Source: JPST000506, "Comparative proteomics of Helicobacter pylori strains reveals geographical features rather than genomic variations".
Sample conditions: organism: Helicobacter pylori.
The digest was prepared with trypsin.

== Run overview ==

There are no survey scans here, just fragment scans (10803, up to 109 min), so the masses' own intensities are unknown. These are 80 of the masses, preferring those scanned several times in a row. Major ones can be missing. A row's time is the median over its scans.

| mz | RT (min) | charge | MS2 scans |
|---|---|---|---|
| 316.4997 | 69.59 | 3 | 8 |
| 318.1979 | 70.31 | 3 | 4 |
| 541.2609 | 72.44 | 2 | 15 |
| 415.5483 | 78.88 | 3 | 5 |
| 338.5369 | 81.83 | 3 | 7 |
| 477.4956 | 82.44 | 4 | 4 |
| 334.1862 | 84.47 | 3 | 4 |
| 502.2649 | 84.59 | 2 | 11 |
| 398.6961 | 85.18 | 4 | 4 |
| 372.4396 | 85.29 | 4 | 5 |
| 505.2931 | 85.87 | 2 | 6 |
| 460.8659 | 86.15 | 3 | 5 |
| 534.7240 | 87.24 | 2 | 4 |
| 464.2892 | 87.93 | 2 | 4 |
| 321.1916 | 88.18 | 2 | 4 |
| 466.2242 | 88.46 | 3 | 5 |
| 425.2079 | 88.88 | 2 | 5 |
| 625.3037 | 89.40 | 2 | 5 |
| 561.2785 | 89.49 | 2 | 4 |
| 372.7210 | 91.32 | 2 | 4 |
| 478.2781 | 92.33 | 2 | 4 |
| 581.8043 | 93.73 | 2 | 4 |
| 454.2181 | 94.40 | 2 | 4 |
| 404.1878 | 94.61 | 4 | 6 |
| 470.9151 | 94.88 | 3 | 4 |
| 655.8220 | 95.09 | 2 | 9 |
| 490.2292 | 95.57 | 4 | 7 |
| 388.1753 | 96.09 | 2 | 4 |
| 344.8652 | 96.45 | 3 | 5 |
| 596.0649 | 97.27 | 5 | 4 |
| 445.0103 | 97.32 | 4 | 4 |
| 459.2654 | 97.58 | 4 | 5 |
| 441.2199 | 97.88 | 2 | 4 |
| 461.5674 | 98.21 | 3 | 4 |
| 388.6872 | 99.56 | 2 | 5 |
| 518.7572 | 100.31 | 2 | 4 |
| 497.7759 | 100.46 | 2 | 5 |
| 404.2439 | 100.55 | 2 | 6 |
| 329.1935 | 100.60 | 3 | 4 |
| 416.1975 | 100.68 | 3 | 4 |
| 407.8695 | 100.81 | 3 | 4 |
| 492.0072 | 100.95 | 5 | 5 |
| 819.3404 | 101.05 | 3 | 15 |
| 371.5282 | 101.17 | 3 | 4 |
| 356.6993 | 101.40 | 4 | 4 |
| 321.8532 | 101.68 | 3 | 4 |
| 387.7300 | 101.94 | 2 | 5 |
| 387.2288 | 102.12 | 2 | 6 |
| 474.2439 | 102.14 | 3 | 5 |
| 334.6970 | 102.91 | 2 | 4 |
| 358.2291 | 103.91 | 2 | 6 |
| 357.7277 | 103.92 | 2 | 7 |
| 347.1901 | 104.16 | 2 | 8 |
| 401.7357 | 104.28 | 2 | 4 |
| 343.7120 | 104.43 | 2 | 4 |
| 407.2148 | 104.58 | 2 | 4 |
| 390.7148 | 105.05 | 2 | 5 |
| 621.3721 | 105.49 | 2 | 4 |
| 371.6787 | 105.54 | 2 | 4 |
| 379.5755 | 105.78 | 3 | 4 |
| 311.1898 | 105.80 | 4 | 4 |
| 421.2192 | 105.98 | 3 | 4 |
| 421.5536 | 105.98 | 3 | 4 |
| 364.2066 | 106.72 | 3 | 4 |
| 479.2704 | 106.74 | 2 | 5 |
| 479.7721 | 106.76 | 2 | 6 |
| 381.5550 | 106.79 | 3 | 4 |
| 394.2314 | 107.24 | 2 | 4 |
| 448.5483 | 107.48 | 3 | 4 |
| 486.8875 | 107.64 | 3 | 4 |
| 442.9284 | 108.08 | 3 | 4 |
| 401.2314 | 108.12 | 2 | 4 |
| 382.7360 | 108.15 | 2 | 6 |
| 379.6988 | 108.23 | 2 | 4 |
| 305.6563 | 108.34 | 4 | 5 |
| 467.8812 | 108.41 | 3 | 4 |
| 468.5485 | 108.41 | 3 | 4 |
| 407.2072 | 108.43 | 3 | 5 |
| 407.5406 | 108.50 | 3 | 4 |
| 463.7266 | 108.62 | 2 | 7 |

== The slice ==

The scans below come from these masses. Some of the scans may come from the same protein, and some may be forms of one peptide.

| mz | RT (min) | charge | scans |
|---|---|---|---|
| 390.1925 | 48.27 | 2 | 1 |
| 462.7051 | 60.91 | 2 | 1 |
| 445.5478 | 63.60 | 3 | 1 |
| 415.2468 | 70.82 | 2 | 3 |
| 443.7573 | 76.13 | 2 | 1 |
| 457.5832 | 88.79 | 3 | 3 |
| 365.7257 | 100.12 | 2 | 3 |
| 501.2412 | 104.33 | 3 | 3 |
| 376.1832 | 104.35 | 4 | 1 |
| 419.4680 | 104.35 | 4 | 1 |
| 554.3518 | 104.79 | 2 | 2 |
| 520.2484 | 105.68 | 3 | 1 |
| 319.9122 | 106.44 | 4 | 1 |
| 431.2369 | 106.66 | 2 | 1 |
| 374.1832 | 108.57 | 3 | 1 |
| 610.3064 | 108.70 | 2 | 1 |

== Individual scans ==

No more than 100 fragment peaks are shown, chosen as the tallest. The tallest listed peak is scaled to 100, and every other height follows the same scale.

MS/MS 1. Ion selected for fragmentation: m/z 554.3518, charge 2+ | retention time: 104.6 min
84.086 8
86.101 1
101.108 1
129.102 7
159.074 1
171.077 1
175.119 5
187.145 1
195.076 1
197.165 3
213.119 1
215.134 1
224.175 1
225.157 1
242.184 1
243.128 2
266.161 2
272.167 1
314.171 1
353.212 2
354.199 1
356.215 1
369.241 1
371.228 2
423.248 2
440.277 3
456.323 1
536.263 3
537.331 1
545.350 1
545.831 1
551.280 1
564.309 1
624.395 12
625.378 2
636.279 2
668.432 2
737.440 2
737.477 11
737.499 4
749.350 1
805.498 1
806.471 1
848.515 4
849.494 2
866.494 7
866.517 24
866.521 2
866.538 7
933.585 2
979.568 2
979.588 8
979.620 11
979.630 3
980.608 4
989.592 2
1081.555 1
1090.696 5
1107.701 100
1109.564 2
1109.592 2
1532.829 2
What each peak is: y1 = 175.12 | y3 = 440.28 | y5 = 624.40 | y6 = 737.48 | y6 2+ = 369.24 | y7 = 866.52 | y8 = 979.62 | b2 = 242.18 | b3 = 371.23 | b6 = 668.43 | b7 = 805.50 | b8 = 933.59 | y3-NH3 = 423.25 | y7-H2O = 848.52 | y7-NH3 = 849.49 | b2-H2O = 224.18 | b2-NH3 = 225.16 | b3-H2O = 353.21 | b3-NH3 = 354.20 | b5-H2O = 537.33 | a1 = 101.11 | parent-H2O 2+ = 545.35 | parent-NH3 2+ = 545.83 | parent = 1107.70 | internal ELA = 314.17 | internal LEL = 356.22
Best hit: KLELALHKR 0.99
From: Putative biopolymer transport protein ExbB-like 2 (HP_1445, O25986) (or a close relative)

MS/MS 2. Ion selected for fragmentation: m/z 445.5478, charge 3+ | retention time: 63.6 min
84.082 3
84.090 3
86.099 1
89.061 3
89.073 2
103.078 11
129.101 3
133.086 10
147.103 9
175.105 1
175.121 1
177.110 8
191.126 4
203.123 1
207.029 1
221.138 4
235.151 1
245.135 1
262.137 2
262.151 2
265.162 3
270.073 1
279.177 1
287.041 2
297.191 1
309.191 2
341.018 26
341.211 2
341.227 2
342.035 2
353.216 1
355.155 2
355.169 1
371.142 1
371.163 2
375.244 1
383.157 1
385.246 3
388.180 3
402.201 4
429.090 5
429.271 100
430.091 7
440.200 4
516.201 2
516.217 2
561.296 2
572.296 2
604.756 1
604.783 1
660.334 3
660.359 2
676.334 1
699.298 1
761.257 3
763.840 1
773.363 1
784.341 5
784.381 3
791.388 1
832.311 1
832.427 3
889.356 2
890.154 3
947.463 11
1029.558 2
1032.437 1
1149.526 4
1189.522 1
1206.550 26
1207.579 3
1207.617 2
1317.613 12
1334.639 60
What each peak is: y1 = 175.12 | y2 = 262.15 | y3 = 375.24 | y5 = 561.30 | y6 = 676.33 | y7 = 832.43 | y8 = 947.46 | y10 = 1149.53 | y11 = 1206.55 | b4 = 388.18 | b8 = 889.36 | y11-NH3 = 1189.52 | b4-NH3 = 371.16 | parent = 1334.64 | imm(K-NH3) = 84.08 | imm(L/I) = 86.10
Best hit: KGSDDRDDAISR 0.90
From: ATP synthase epsilon chain (atpC, Q9ZK82)

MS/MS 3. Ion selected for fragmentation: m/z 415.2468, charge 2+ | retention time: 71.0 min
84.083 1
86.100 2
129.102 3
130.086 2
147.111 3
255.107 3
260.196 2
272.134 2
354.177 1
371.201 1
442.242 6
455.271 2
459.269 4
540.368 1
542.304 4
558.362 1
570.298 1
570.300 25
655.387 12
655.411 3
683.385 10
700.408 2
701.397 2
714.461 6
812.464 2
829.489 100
What each peak is: y1 = 147.11 | y2 = 260.20 | y5 = 558.36 | y6 = 714.46 | b2 = 272.13 | b3 = 371.20 | b4 = 442.24 | b5 = 570.30 | b6 = 683.39 | y1-H2O = 129.10 | y1-NH3 = 130.09 | b2-NH3 = 255.11 | b3-NH3 = 354.18 | a5 = 542.30 | a6 = 655.39 | parent = 829.49 | internal RVAQ = 455.27
Best hit: DRVAQIK 0.99
From: Chaperonin GroEL (groEL, P42383)

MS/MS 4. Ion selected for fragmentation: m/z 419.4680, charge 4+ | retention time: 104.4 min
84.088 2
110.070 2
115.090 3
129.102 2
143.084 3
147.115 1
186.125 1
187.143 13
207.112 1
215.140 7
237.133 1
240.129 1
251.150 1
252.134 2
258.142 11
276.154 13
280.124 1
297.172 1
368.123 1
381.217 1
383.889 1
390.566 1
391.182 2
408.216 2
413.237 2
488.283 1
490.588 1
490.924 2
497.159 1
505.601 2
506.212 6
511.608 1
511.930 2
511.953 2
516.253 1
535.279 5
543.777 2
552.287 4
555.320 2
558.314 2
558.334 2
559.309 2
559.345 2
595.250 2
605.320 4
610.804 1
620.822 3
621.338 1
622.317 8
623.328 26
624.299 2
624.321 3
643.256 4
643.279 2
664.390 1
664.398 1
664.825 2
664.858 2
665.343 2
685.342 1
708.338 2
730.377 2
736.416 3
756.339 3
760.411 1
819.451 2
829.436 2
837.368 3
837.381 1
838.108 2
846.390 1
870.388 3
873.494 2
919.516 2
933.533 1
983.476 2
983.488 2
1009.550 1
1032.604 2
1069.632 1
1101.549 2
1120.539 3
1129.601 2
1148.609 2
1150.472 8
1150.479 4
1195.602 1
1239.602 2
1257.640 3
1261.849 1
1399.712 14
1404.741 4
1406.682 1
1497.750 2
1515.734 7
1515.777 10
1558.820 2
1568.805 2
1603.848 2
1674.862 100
What each peak is: y1 = 147.12 | y2 = 276.15 | y3 = 391.18 | y4 = 506.21 | y5 = 643.28 | y6 = 756.34 | y7 = 870.39 | y8 = 983.48 | y9 = 1120.54 | b5 = 555.32 | b8 = 919.52 | b9 = 1032.60 | b12 = 1399.71 | y1-H2O = 129.10 | y2-H2O = 258.14 | y11-H2O 2+ = 665.34 | parent = 1674.86 | imm(H) = 110.07
Best hit: [+57.0215]-AAQKVHLNLHDDEK 0.45; else AAQK[+57.0215]VHLNLHDDEK 0.20; else AAQKVH[+57.0215]LNLHDDEK 0.05; else other 0.30
Localization is not certain.
From: Chaperonin GroEL (groEL, P42383), if the peptide is right

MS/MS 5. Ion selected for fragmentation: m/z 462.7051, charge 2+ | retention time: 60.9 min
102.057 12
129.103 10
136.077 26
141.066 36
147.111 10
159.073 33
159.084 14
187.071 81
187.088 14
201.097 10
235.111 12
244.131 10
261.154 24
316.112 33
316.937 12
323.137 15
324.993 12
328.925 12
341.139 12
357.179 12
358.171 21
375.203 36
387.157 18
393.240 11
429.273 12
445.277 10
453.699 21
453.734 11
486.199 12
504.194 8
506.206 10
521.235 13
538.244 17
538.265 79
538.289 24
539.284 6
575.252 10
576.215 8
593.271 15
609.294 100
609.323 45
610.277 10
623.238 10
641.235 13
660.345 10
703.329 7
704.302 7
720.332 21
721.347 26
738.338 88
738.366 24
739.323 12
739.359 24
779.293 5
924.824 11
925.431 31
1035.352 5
What each peak is: y1 = 147.11 | y2 = 261.15 | y3 = 375.20 | y4 = 538.27 | y5 = 609.29 | y6 = 738.34 | b2 = 187.07 | b3 = 316.11 | b4 = 387.16 | y1-H2O = 129.10 | y2-NH3 = 244.13 | y3-NH3 = 358.17 | y4-NH3 = 521.24 | y6-H2O = 720.33 | parent-H2O 2+ = 453.70 | imm(Y) = 136.08
Best hit: GEEAYNNK 0.99
From: beta-lactamase (C2842_05765, A0AAC8SB87)

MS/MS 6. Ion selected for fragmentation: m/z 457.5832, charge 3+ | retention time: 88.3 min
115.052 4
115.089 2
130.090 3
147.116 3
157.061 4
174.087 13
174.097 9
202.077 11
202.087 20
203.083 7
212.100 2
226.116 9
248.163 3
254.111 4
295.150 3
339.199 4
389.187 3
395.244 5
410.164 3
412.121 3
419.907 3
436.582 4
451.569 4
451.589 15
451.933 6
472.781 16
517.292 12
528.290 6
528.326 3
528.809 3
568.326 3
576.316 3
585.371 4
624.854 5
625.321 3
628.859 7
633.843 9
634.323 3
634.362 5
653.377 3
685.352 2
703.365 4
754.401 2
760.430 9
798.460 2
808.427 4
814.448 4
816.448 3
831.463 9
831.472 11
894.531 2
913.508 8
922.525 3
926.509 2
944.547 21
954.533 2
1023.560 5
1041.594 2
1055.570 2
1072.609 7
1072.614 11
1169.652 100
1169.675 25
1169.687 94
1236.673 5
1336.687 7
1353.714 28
What each peak is: y2 = 248.16 | y5 = 517.29 | y7 = 760.43 | y8 = 831.47 | y9 = 944.55 | y9 2+ = 472.78 | y10 = 1072.61 | y11 = 1169.65 | y12 2+ = 628.86 | y8-NH3 = 814.45 | y10-NH3 = 1055.57 | y10-NH3 2+ = 528.29 | b4-NH3 = 410.16 | a2 = 174.09 | parent-H2O 3+ = 451.59 | internal PQL = 339.20
Best hit: NSPQLASRPTATK 0.99
From: Adhesin (alpB, A0PAR7)

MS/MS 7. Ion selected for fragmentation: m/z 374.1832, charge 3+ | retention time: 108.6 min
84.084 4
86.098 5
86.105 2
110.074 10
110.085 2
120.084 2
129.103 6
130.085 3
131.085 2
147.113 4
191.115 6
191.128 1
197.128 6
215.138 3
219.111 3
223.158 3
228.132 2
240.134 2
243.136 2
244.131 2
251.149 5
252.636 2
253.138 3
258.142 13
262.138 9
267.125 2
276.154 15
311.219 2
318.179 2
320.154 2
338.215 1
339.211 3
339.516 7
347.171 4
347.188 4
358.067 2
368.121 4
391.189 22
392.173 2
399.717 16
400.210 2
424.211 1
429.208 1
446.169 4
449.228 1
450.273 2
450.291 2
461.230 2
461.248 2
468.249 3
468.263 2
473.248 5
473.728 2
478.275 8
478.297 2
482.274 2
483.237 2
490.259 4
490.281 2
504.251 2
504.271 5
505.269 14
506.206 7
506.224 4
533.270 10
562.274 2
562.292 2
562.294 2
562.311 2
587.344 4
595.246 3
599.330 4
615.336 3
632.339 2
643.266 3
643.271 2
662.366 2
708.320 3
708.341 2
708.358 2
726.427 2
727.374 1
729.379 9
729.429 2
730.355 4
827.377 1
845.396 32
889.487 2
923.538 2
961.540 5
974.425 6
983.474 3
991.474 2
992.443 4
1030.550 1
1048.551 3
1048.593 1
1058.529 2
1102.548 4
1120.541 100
What each peak is: y1 = 147.11 | y2 = 276.15 | y3 = 391.19 | y4 = 506.21 | y5 = 643.27 | y8 = 983.47 | b2 = 251.15 | b4 = 478.28 | b5 = 615.34 | b6 = 730.36 | b7 = 845.40 | b8 = 974.43 | y1-H2O = 129.10 | y1-NH3 = 130.09 | y2-H2O = 258.14 | y8-H2O 2+ = 483.24 | b3-H2O = 347.19 | b4-NH3 = 461.25 | b7-H2O = 827.38 | a2 = 223.16 | internal HDD = 368.12 | imm(L/I) = 86.10 | imm(H) = 110.07
Best hit: HLNLHDDEK 0.99
From: Chaperonin GroEL (groEL, P42383)

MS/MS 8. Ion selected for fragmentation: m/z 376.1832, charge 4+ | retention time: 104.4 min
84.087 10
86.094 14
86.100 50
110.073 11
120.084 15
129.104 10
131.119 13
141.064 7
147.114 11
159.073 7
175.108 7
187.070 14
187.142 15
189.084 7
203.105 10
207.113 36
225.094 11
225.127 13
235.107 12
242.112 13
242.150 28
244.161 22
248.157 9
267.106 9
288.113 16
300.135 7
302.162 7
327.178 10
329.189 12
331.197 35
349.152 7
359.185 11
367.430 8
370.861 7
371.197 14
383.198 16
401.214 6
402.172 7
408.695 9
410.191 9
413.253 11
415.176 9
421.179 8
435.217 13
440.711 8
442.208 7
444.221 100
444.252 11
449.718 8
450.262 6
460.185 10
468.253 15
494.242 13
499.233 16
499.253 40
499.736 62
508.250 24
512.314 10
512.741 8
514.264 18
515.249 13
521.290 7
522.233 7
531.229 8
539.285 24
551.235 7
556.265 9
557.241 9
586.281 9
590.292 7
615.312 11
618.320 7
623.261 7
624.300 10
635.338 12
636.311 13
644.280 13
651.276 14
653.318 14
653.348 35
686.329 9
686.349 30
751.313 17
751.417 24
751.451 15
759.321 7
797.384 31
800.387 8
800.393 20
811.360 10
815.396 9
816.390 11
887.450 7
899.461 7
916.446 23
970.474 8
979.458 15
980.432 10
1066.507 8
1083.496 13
What each peak is: y1 = 147.11 | y2 = 248.16 | y4 = 514.26 | y5 = 615.31 | y6 = 686.35 | y7 = 815.40 | y8 = 916.45 | y9 2+ = 494.24 | b2 = 187.07 | b3 = 288.11 | b5 = 515.25 | b6 = 586.28 | b8 = 816.39 | y1-H2O = 129.10 | y7-H2O = 797.38 | y8-H2O 2+ = 449.72 | y10-H2O = 1083.50 | b4-H2O = 383.20 | imm(L/I) = 86.09 | imm(H) = 110.07
Best hit: ADTINATEATHETK 0.99
From: Cag pathogenicity island protein (HP0520, Q75XC2)

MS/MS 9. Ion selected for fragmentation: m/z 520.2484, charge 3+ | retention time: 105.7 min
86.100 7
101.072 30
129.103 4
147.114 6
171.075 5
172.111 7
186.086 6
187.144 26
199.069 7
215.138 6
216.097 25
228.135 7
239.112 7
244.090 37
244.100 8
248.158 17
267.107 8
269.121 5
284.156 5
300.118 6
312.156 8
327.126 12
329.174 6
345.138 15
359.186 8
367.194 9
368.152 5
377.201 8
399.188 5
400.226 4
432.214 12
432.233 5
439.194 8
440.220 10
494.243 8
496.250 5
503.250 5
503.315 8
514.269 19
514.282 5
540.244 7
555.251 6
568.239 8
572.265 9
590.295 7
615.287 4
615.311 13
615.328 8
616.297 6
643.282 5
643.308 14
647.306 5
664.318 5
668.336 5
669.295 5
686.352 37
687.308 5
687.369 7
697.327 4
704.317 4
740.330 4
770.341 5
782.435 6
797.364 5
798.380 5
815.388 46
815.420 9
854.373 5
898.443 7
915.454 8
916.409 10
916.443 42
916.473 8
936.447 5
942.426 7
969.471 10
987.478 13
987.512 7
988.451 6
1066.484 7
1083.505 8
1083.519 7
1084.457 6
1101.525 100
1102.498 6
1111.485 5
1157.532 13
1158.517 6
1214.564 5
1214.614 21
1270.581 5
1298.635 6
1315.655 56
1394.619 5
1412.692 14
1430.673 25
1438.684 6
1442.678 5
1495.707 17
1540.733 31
Relative to scan 8, this peptide measures about 57.02 Da heavier. Recurring here: that scan's y1, y2, y4, y5, y6, y7, y8 and y9 2+. Moved by the same mass: scan 8's b2 to 244.09, b3 to 345.14, b5 to 572.27, b6 to 643.31.
What each peak is: y1 = 147.11 | y2 = 248.16 | y3 = 377.20 | y4 = 514.27 | y5 = 615.31 | y6 = 686.35 | y7 = 815.39 | y8 = 916.44 | y9 = 987.48 | y9 2+ = 494.24 | y10 = 1101.53 | y11 = 1214.61 | y12 = 1315.66 | y13 = 1430.67 | b2 = 244.09 | b3 = 345.14 | b5 = 572.27 | b6 = 643.31 | y1-H2O = 129.10 | y3-H2O = 359.19 | y4-H2O = 496.25 | y6-H2O = 668.34 | y7-H2O = 797.36 | y7-H2O 2+ = 399.19 | y8-H2O = 898.44 | y9-H2O = 969.47 | y10-H2O = 1083.51 | y12-NH3 = 1298.64 | y13-H2O = 1412.69 | b3-H2O = 327.13 | b4-H2O = 440.22 | b5-NH3 = 555.25 | b13-H2O = 1394.62 | a1 = 101.07 | a2 = 216.10 | internal NA = 186.09 | internal TI-CO = 187.14 | internal TI = 215.14 | internal IN = 228.14 | internal EATH = 439.19
Best hit: [+57.0215]-ADTINATEATHETK 0.75; else AD[+57.0215]TINATEATHETK 0.10; else other 0.15
Localization is not certain.
From: Cag pathogenicity island protein (HP0520, Q75XC2)

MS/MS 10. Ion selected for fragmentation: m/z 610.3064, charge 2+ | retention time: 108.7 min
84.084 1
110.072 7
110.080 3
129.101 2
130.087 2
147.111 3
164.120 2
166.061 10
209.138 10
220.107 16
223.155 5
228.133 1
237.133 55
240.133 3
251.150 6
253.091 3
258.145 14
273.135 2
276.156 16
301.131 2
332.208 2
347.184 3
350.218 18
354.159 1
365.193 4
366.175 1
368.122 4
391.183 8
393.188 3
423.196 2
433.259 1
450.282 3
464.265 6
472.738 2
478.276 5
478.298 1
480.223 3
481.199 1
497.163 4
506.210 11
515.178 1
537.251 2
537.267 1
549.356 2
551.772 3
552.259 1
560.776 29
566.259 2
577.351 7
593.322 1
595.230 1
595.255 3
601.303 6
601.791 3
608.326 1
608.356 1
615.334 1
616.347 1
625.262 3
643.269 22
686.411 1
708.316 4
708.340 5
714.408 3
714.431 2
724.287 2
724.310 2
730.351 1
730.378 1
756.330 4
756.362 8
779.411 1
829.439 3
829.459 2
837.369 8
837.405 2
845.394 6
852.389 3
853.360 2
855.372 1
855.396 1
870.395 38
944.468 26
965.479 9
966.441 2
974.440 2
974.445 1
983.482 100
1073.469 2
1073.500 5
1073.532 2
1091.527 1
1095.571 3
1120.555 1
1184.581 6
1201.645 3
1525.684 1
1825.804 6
Against scan 7, the neutral mass is about 99.07 Da heavier. Shared peaks include that scan's y1, y2, y3, y4, y5 and y8. Moved by the same mass: that scan's b2 to 350.22 (b3 here), b4 to 577.35 (b5 here), b5 to 714.41 (b6 here), b6 to 829.44 (b7 here), b7 to 944.47 (b8 here).
What each peak is: y1 = 147.11 | y2 = 276.16 | y3 = 391.18 | y4 = 506.21 | y5 = 643.27 | y6 = 756.36 | y7 = 870.40 | y8 = 983.48 | y9 = 1120.56 | y9 2+ = 560.78 | b2 = 237.13 | b3 = 350.22 | b4 = 464.27 | b5 = 577.35 | b6 = 714.41 | b7 = 829.44 | b8 = 944.47 | b8 2+ = 472.74 | b9 = 1073.50 | b9 2+ = 537.25 | y1-H2O = 129.10 | y1-NH3 = 130.09 | y2-H2O = 258.15 | y5-H2O = 625.26 | y7-H2O = 852.39 | y7-NH3 = 853.36 | y8-H2O = 965.48 | y8-NH3 = 966.44 | y9-H2O 2+ = 551.77 | y9-NH3 2+ = 552.26 | b3-H2O = 332.21 | a2 = 209.14 | a5 = 549.36 | a6 = 686.41 | parent-H2O 2+ = 601.30 | parent-NH3 2+ = 601.79 | internal HL-CO = 223.16 | internal LN = 228.13 | internal HL = 251.15 | internal HLN = 365.19 | internal LHD = 366.18 | internal HDD = 368.12 | internal HLNL = 478.28 | internal NLHD = 480.22 | internal HDDE = 497.16 | imm(H) = 110.07
Best hit: VHLNLHDDEK 0.99
From: Chaperonin GroEL (groEL, P42383)

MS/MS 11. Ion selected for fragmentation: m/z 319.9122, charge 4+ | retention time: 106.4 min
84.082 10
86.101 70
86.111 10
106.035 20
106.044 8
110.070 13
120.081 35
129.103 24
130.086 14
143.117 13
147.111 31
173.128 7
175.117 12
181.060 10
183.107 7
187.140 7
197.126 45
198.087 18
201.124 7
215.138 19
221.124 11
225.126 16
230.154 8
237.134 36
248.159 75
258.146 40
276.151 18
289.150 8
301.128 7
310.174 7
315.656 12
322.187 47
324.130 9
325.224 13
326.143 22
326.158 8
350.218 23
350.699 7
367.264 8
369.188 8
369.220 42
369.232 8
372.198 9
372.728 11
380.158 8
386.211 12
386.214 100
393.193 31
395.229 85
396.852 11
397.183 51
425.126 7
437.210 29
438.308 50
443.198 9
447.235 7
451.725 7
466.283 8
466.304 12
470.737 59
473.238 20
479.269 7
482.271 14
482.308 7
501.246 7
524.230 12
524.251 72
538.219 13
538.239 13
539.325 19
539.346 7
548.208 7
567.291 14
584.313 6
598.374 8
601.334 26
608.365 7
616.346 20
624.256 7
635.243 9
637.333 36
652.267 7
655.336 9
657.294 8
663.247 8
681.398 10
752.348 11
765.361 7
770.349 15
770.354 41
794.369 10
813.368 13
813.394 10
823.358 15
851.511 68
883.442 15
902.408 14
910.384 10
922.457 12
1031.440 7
Against scan 10, this peptide measures about 57.02 Da heavier. Shared peaks include that scan's b2, b3, y1 and y2. Moved by the same mass, divided by the ion's charge: scan 10's b8 2+ to 501.25, y6 to 813.37.
What each peak is: y1 = 147.11 | y2 = 276.15 | y6 = 813.37 | y9 3+ = 393.19 | b2 = 237.13 | b3 = 350.22 | b6 2+ = 386.21 | b8 2+ = 501.25 | y1-H2O = 129.10 | y1-NH3 = 130.09 | y2-H2O = 258.15 | y7-NH3 = 910.38 | b4-NH3 = 447.24 | parent-NH3 4+ = 315.66 | imm(H) = 110.07
Best hit: VHLNLH[+57.0215]DDEK 0.55; else VHLNLHD[+57.0215]DEK 0.10; else VHLNLHDD[+57.0215]EK 0.10; else other 0.25
Localization is not certain.
From: Chaperonin GroEL (groEL, P42383), if the peptide is right

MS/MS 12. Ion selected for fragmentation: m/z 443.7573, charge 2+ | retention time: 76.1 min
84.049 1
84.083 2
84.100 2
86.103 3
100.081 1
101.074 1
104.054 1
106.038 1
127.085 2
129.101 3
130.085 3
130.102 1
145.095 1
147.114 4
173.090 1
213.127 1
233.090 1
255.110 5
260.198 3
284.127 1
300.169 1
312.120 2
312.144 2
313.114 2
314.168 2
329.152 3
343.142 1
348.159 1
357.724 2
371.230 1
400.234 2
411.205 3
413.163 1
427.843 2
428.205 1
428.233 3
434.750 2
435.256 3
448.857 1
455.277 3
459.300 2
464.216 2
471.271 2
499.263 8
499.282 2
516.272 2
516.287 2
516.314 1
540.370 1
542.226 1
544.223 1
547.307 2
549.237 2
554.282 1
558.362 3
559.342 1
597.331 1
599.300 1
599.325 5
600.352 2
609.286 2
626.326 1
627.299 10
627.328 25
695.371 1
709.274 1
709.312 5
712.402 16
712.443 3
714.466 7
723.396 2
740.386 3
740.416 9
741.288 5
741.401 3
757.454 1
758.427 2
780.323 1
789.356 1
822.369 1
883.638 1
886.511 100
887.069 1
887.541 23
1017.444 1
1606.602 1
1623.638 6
What each peak is: y1 = 147.11 | y2 = 260.20 | y4 = 459.30 | y5 = 558.36 | y6 = 714.47 | b2 = 329.15 | b3 = 428.23 | b4 = 499.26 | b5 = 627.33 | b5 2+ = 314.17 | b6 = 740.42 | y1-NH3 = 130.09 | y3-NH3 = 371.23 | b3-NH3 = 411.21 | b6-NH3 = 723.40 | a3 = 400.23 | a4 = 471.27 | parent-H2O 2+ = 434.75 | parent-NH3 2+ = 435.26 | parent = 886.51 | internal RVAQ = 455.28
Best hit: [+57.0215]-DRVAQIK 0.50; else D[+57.0215]RVAQIK 0.40
Localization is not certain.
From: Chaperonin GroEL (groEL, P42383)

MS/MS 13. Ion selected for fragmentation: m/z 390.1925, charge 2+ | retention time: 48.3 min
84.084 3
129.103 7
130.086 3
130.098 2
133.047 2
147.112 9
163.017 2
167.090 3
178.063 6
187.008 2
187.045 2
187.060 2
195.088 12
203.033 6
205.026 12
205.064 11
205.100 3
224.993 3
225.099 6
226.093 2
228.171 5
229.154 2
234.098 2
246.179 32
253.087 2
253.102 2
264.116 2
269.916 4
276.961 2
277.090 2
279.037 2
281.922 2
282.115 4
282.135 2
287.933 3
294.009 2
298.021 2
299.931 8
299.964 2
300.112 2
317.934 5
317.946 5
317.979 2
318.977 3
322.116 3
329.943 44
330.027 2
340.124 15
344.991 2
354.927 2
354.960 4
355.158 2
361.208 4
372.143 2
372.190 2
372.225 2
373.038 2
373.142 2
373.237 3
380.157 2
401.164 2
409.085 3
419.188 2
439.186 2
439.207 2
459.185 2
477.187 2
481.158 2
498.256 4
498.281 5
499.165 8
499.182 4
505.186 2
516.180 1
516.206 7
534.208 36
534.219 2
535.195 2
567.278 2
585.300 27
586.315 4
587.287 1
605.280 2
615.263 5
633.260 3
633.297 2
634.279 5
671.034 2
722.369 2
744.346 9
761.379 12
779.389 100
What each peak is: y1 = 147.11 | y2 = 246.18 | y3 = 361.21 | y5 = 585.30 | y6 = 722.37 | b2 = 195.09 | b3 = 282.12 | b5 = 534.21 | y1-H2O = 129.10 | y1-NH3 = 130.09 | y2-H2O = 228.17 | y2-NH3 = 229.15 | y5-H2O = 567.28 | b4-H2O = 401.16 | b6-H2O = 615.26 | a2 = 167.09 | internal SHD-H2O = 322.12 | internal SHD = 340.12 | internal HSHD = 477.19
Best hit: GHSHDVK 0.98
From: Chaperonin GroEL (groEL, P42383)

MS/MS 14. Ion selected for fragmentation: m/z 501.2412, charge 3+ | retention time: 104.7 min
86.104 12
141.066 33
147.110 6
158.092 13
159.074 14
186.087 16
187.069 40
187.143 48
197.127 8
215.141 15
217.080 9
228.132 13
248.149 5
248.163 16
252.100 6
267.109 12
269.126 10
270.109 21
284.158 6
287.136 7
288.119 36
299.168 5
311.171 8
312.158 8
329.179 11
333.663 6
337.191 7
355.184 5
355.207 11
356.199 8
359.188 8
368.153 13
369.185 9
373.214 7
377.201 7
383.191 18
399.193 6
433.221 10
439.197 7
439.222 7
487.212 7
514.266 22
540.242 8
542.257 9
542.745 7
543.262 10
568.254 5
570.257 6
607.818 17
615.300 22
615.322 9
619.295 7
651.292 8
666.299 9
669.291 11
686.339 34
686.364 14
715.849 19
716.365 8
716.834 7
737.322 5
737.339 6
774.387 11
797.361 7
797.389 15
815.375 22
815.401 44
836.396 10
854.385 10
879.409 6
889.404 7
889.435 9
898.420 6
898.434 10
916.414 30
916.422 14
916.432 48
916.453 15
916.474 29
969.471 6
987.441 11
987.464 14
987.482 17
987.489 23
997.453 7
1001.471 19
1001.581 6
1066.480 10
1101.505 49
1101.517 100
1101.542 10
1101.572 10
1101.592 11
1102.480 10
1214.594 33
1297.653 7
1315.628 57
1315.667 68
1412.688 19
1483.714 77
Same neutral mass as scan 8, in a different charge state and at about the same time. Shared peaks include that scan's b3, y1, y2, y4, y5, y6, y7 and y8.
What each peak is: y1 = 147.11 | y2 = 248.16 | y3 = 377.20 | y4 = 514.27 | y5 = 615.30 | y6 = 686.34 | y7 = 815.40 | y8 = 916.43 | y9 = 987.48 | y10 = 1101.52 | y11 = 1214.59 | y12 = 1315.67 | y12 3+ = 439.22 | y13 2+ = 715.85 | b2 = 187.07 | b3 = 288.12 | y3-H2O = 359.19 | y7-H2O = 797.39 | y7-H2O 2+ = 399.19 | y8-H2O = 898.42 | y9-H2O = 969.47 | y10-H2O 2+ = 542.26 | y10-NH3 2+ = 542.75 | y12-H2O = 1297.65 | y13-H2O = 1412.69 | b3-H2O = 270.11 | b4-H2O = 383.19 | b13-H2O 2+ = 669.29 | a2 = 159.07 | internal NA-CO = 158.09 | internal NA = 186.09 | internal TI-CO = 187.14 | internal TI-H2O = 197.13 | internal TI = 215.14 | internal DT = 217.08 | internal HE = 267.11 | internal NAT-H2O = 269.13 | internal NAT = 287.14
Best hit: ADTINATEATHETK 0.99
From: Cag pathogenicity island protein (HP0520, Q75XC2)

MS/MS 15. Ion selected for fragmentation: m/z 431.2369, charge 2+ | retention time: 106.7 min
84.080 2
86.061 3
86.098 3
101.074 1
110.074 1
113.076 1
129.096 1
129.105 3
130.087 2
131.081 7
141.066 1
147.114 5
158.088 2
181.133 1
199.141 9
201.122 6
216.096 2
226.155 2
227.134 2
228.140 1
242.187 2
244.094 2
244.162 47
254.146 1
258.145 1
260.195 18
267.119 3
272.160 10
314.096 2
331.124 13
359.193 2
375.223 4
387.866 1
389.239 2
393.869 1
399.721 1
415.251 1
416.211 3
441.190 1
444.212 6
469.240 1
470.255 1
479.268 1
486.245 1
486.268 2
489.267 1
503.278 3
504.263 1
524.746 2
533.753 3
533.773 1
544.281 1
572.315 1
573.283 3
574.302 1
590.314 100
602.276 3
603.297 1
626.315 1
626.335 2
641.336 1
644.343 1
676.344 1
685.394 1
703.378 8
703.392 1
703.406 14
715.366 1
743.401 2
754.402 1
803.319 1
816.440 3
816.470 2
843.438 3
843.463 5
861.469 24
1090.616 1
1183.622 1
What each peak is: y1 = 147.11 | y2 = 260.20 | y3 = 375.22 | y4 = 503.28 | y5 = 590.31 | y6 = 703.39 | b2 = 272.16 | b3 = 359.19 | b5 = 602.28 | b6 = 715.37 | y1-NH3 = 130.09 | y2-H2O = 242.19 | y5-H2O = 572.32 | y5-NH3 = 573.28 | y6-H2O = 685.39 | b2-H2O = 254.15 | b4-H2O = 469.24 | a1 = 131.08 | a2 = 244.16 | parent = 861.47 | internal LS = 201.12 | internal SQ = 216.10 | internal QD = 244.09 | internal SQD = 331.12 | internal LSQD = 444.21 | imm(K-NH3) = 84.08 | imm(L/I) = 86.10
Best hit: [+57.0215]-TLSQDLK 0.85; else other 0.15
From: Adhesin (alpB, A0PAR7)

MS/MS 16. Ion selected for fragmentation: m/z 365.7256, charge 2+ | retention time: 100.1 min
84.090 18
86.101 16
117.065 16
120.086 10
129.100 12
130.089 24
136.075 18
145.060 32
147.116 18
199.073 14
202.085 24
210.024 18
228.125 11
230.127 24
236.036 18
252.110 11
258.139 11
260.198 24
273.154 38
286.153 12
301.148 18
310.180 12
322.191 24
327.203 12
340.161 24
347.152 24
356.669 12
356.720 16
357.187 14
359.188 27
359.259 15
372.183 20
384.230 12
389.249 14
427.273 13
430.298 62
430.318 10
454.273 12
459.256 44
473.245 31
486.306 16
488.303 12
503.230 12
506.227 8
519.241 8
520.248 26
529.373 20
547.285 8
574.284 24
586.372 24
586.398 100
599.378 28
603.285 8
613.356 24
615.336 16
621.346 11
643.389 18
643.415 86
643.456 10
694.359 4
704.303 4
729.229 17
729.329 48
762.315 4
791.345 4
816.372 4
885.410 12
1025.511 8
What each peak is: y1 = 147.12 | y2 = 260.20 | y3 = 359.26 | y4 = 430.30 | y5 = 529.37 | y6 = 586.40 | y7 = 643.42 | b2 = 145.06 | b3 = 202.09 | b4 = 301.15 | b5 = 372.18 | y1-NH3 = 130.09 | a2 = 117.07 | a4 = 273.15 | parent-H2O 2+ = 356.72 | internal GVAV = 327.20
Best hit: SGGVAVIK 0.99
From: Chaperonin GroEL (groEL, P42383)

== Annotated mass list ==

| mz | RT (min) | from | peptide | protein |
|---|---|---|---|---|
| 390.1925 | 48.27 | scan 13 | GHSHDVK | groEL |
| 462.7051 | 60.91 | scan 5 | GEEAYNNK | beta-lactamase (A0AAC8SB87) |
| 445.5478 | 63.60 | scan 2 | KGSDDRDDAISR | atpC |
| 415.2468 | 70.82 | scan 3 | DRVAQIK | groEL |
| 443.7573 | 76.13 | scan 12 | [+57.0215]-DRVAQIK (site uncertain) | groEL |
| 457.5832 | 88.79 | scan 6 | NSPQLASRPTATK | alpB |
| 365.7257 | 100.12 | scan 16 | SGGVAVIK | groEL |
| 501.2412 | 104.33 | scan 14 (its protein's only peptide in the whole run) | ADTINATEATHETK | Cag pathogenicity island protein (Q75XC2) (rests on one peptide) |
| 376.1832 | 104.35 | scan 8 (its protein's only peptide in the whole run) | ADTINATEATHETK | Cag pathogenicity island protein (Q75XC2) (rests on one peptide) |
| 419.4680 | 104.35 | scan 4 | [+57.0215]-AAQKVHLNLHDDEK (only a guess) | groEL, if the peptide is right |
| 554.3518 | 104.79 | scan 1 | KLELALHKR | HP_1445 (or a close relative) |
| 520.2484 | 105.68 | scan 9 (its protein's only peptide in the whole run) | [+57.0215]-ADTINATEATHETK (site uncertain) | Cag pathogenicity island protein (Q75XC2) (rests on one peptide) |
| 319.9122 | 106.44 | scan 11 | VHLNLH[+57.0215]DDEK (uncertain) | groEL, if the peptide is right |
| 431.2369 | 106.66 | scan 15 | [+57.0215]-TLSQDLK | alpB |
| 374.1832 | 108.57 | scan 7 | HLNLHDDEK | groEL |
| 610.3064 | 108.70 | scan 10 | VHLNLHDDEK | groEL |

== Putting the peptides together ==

- Scans 3, 7, 10, 12, 13 and 16: 5 peptides of Chaperonin GroEL (groEL, P42383). These scans cover residues 336-349, 372-379 and 425-434 of its 546 residues. Scans 4 and 11 may belong here too.
- Scans 6 and 15: 2 peptides of Adhesin (alpB, A0PAR7). These scans cover residues 160-166 and 448-460 of its 525 residues.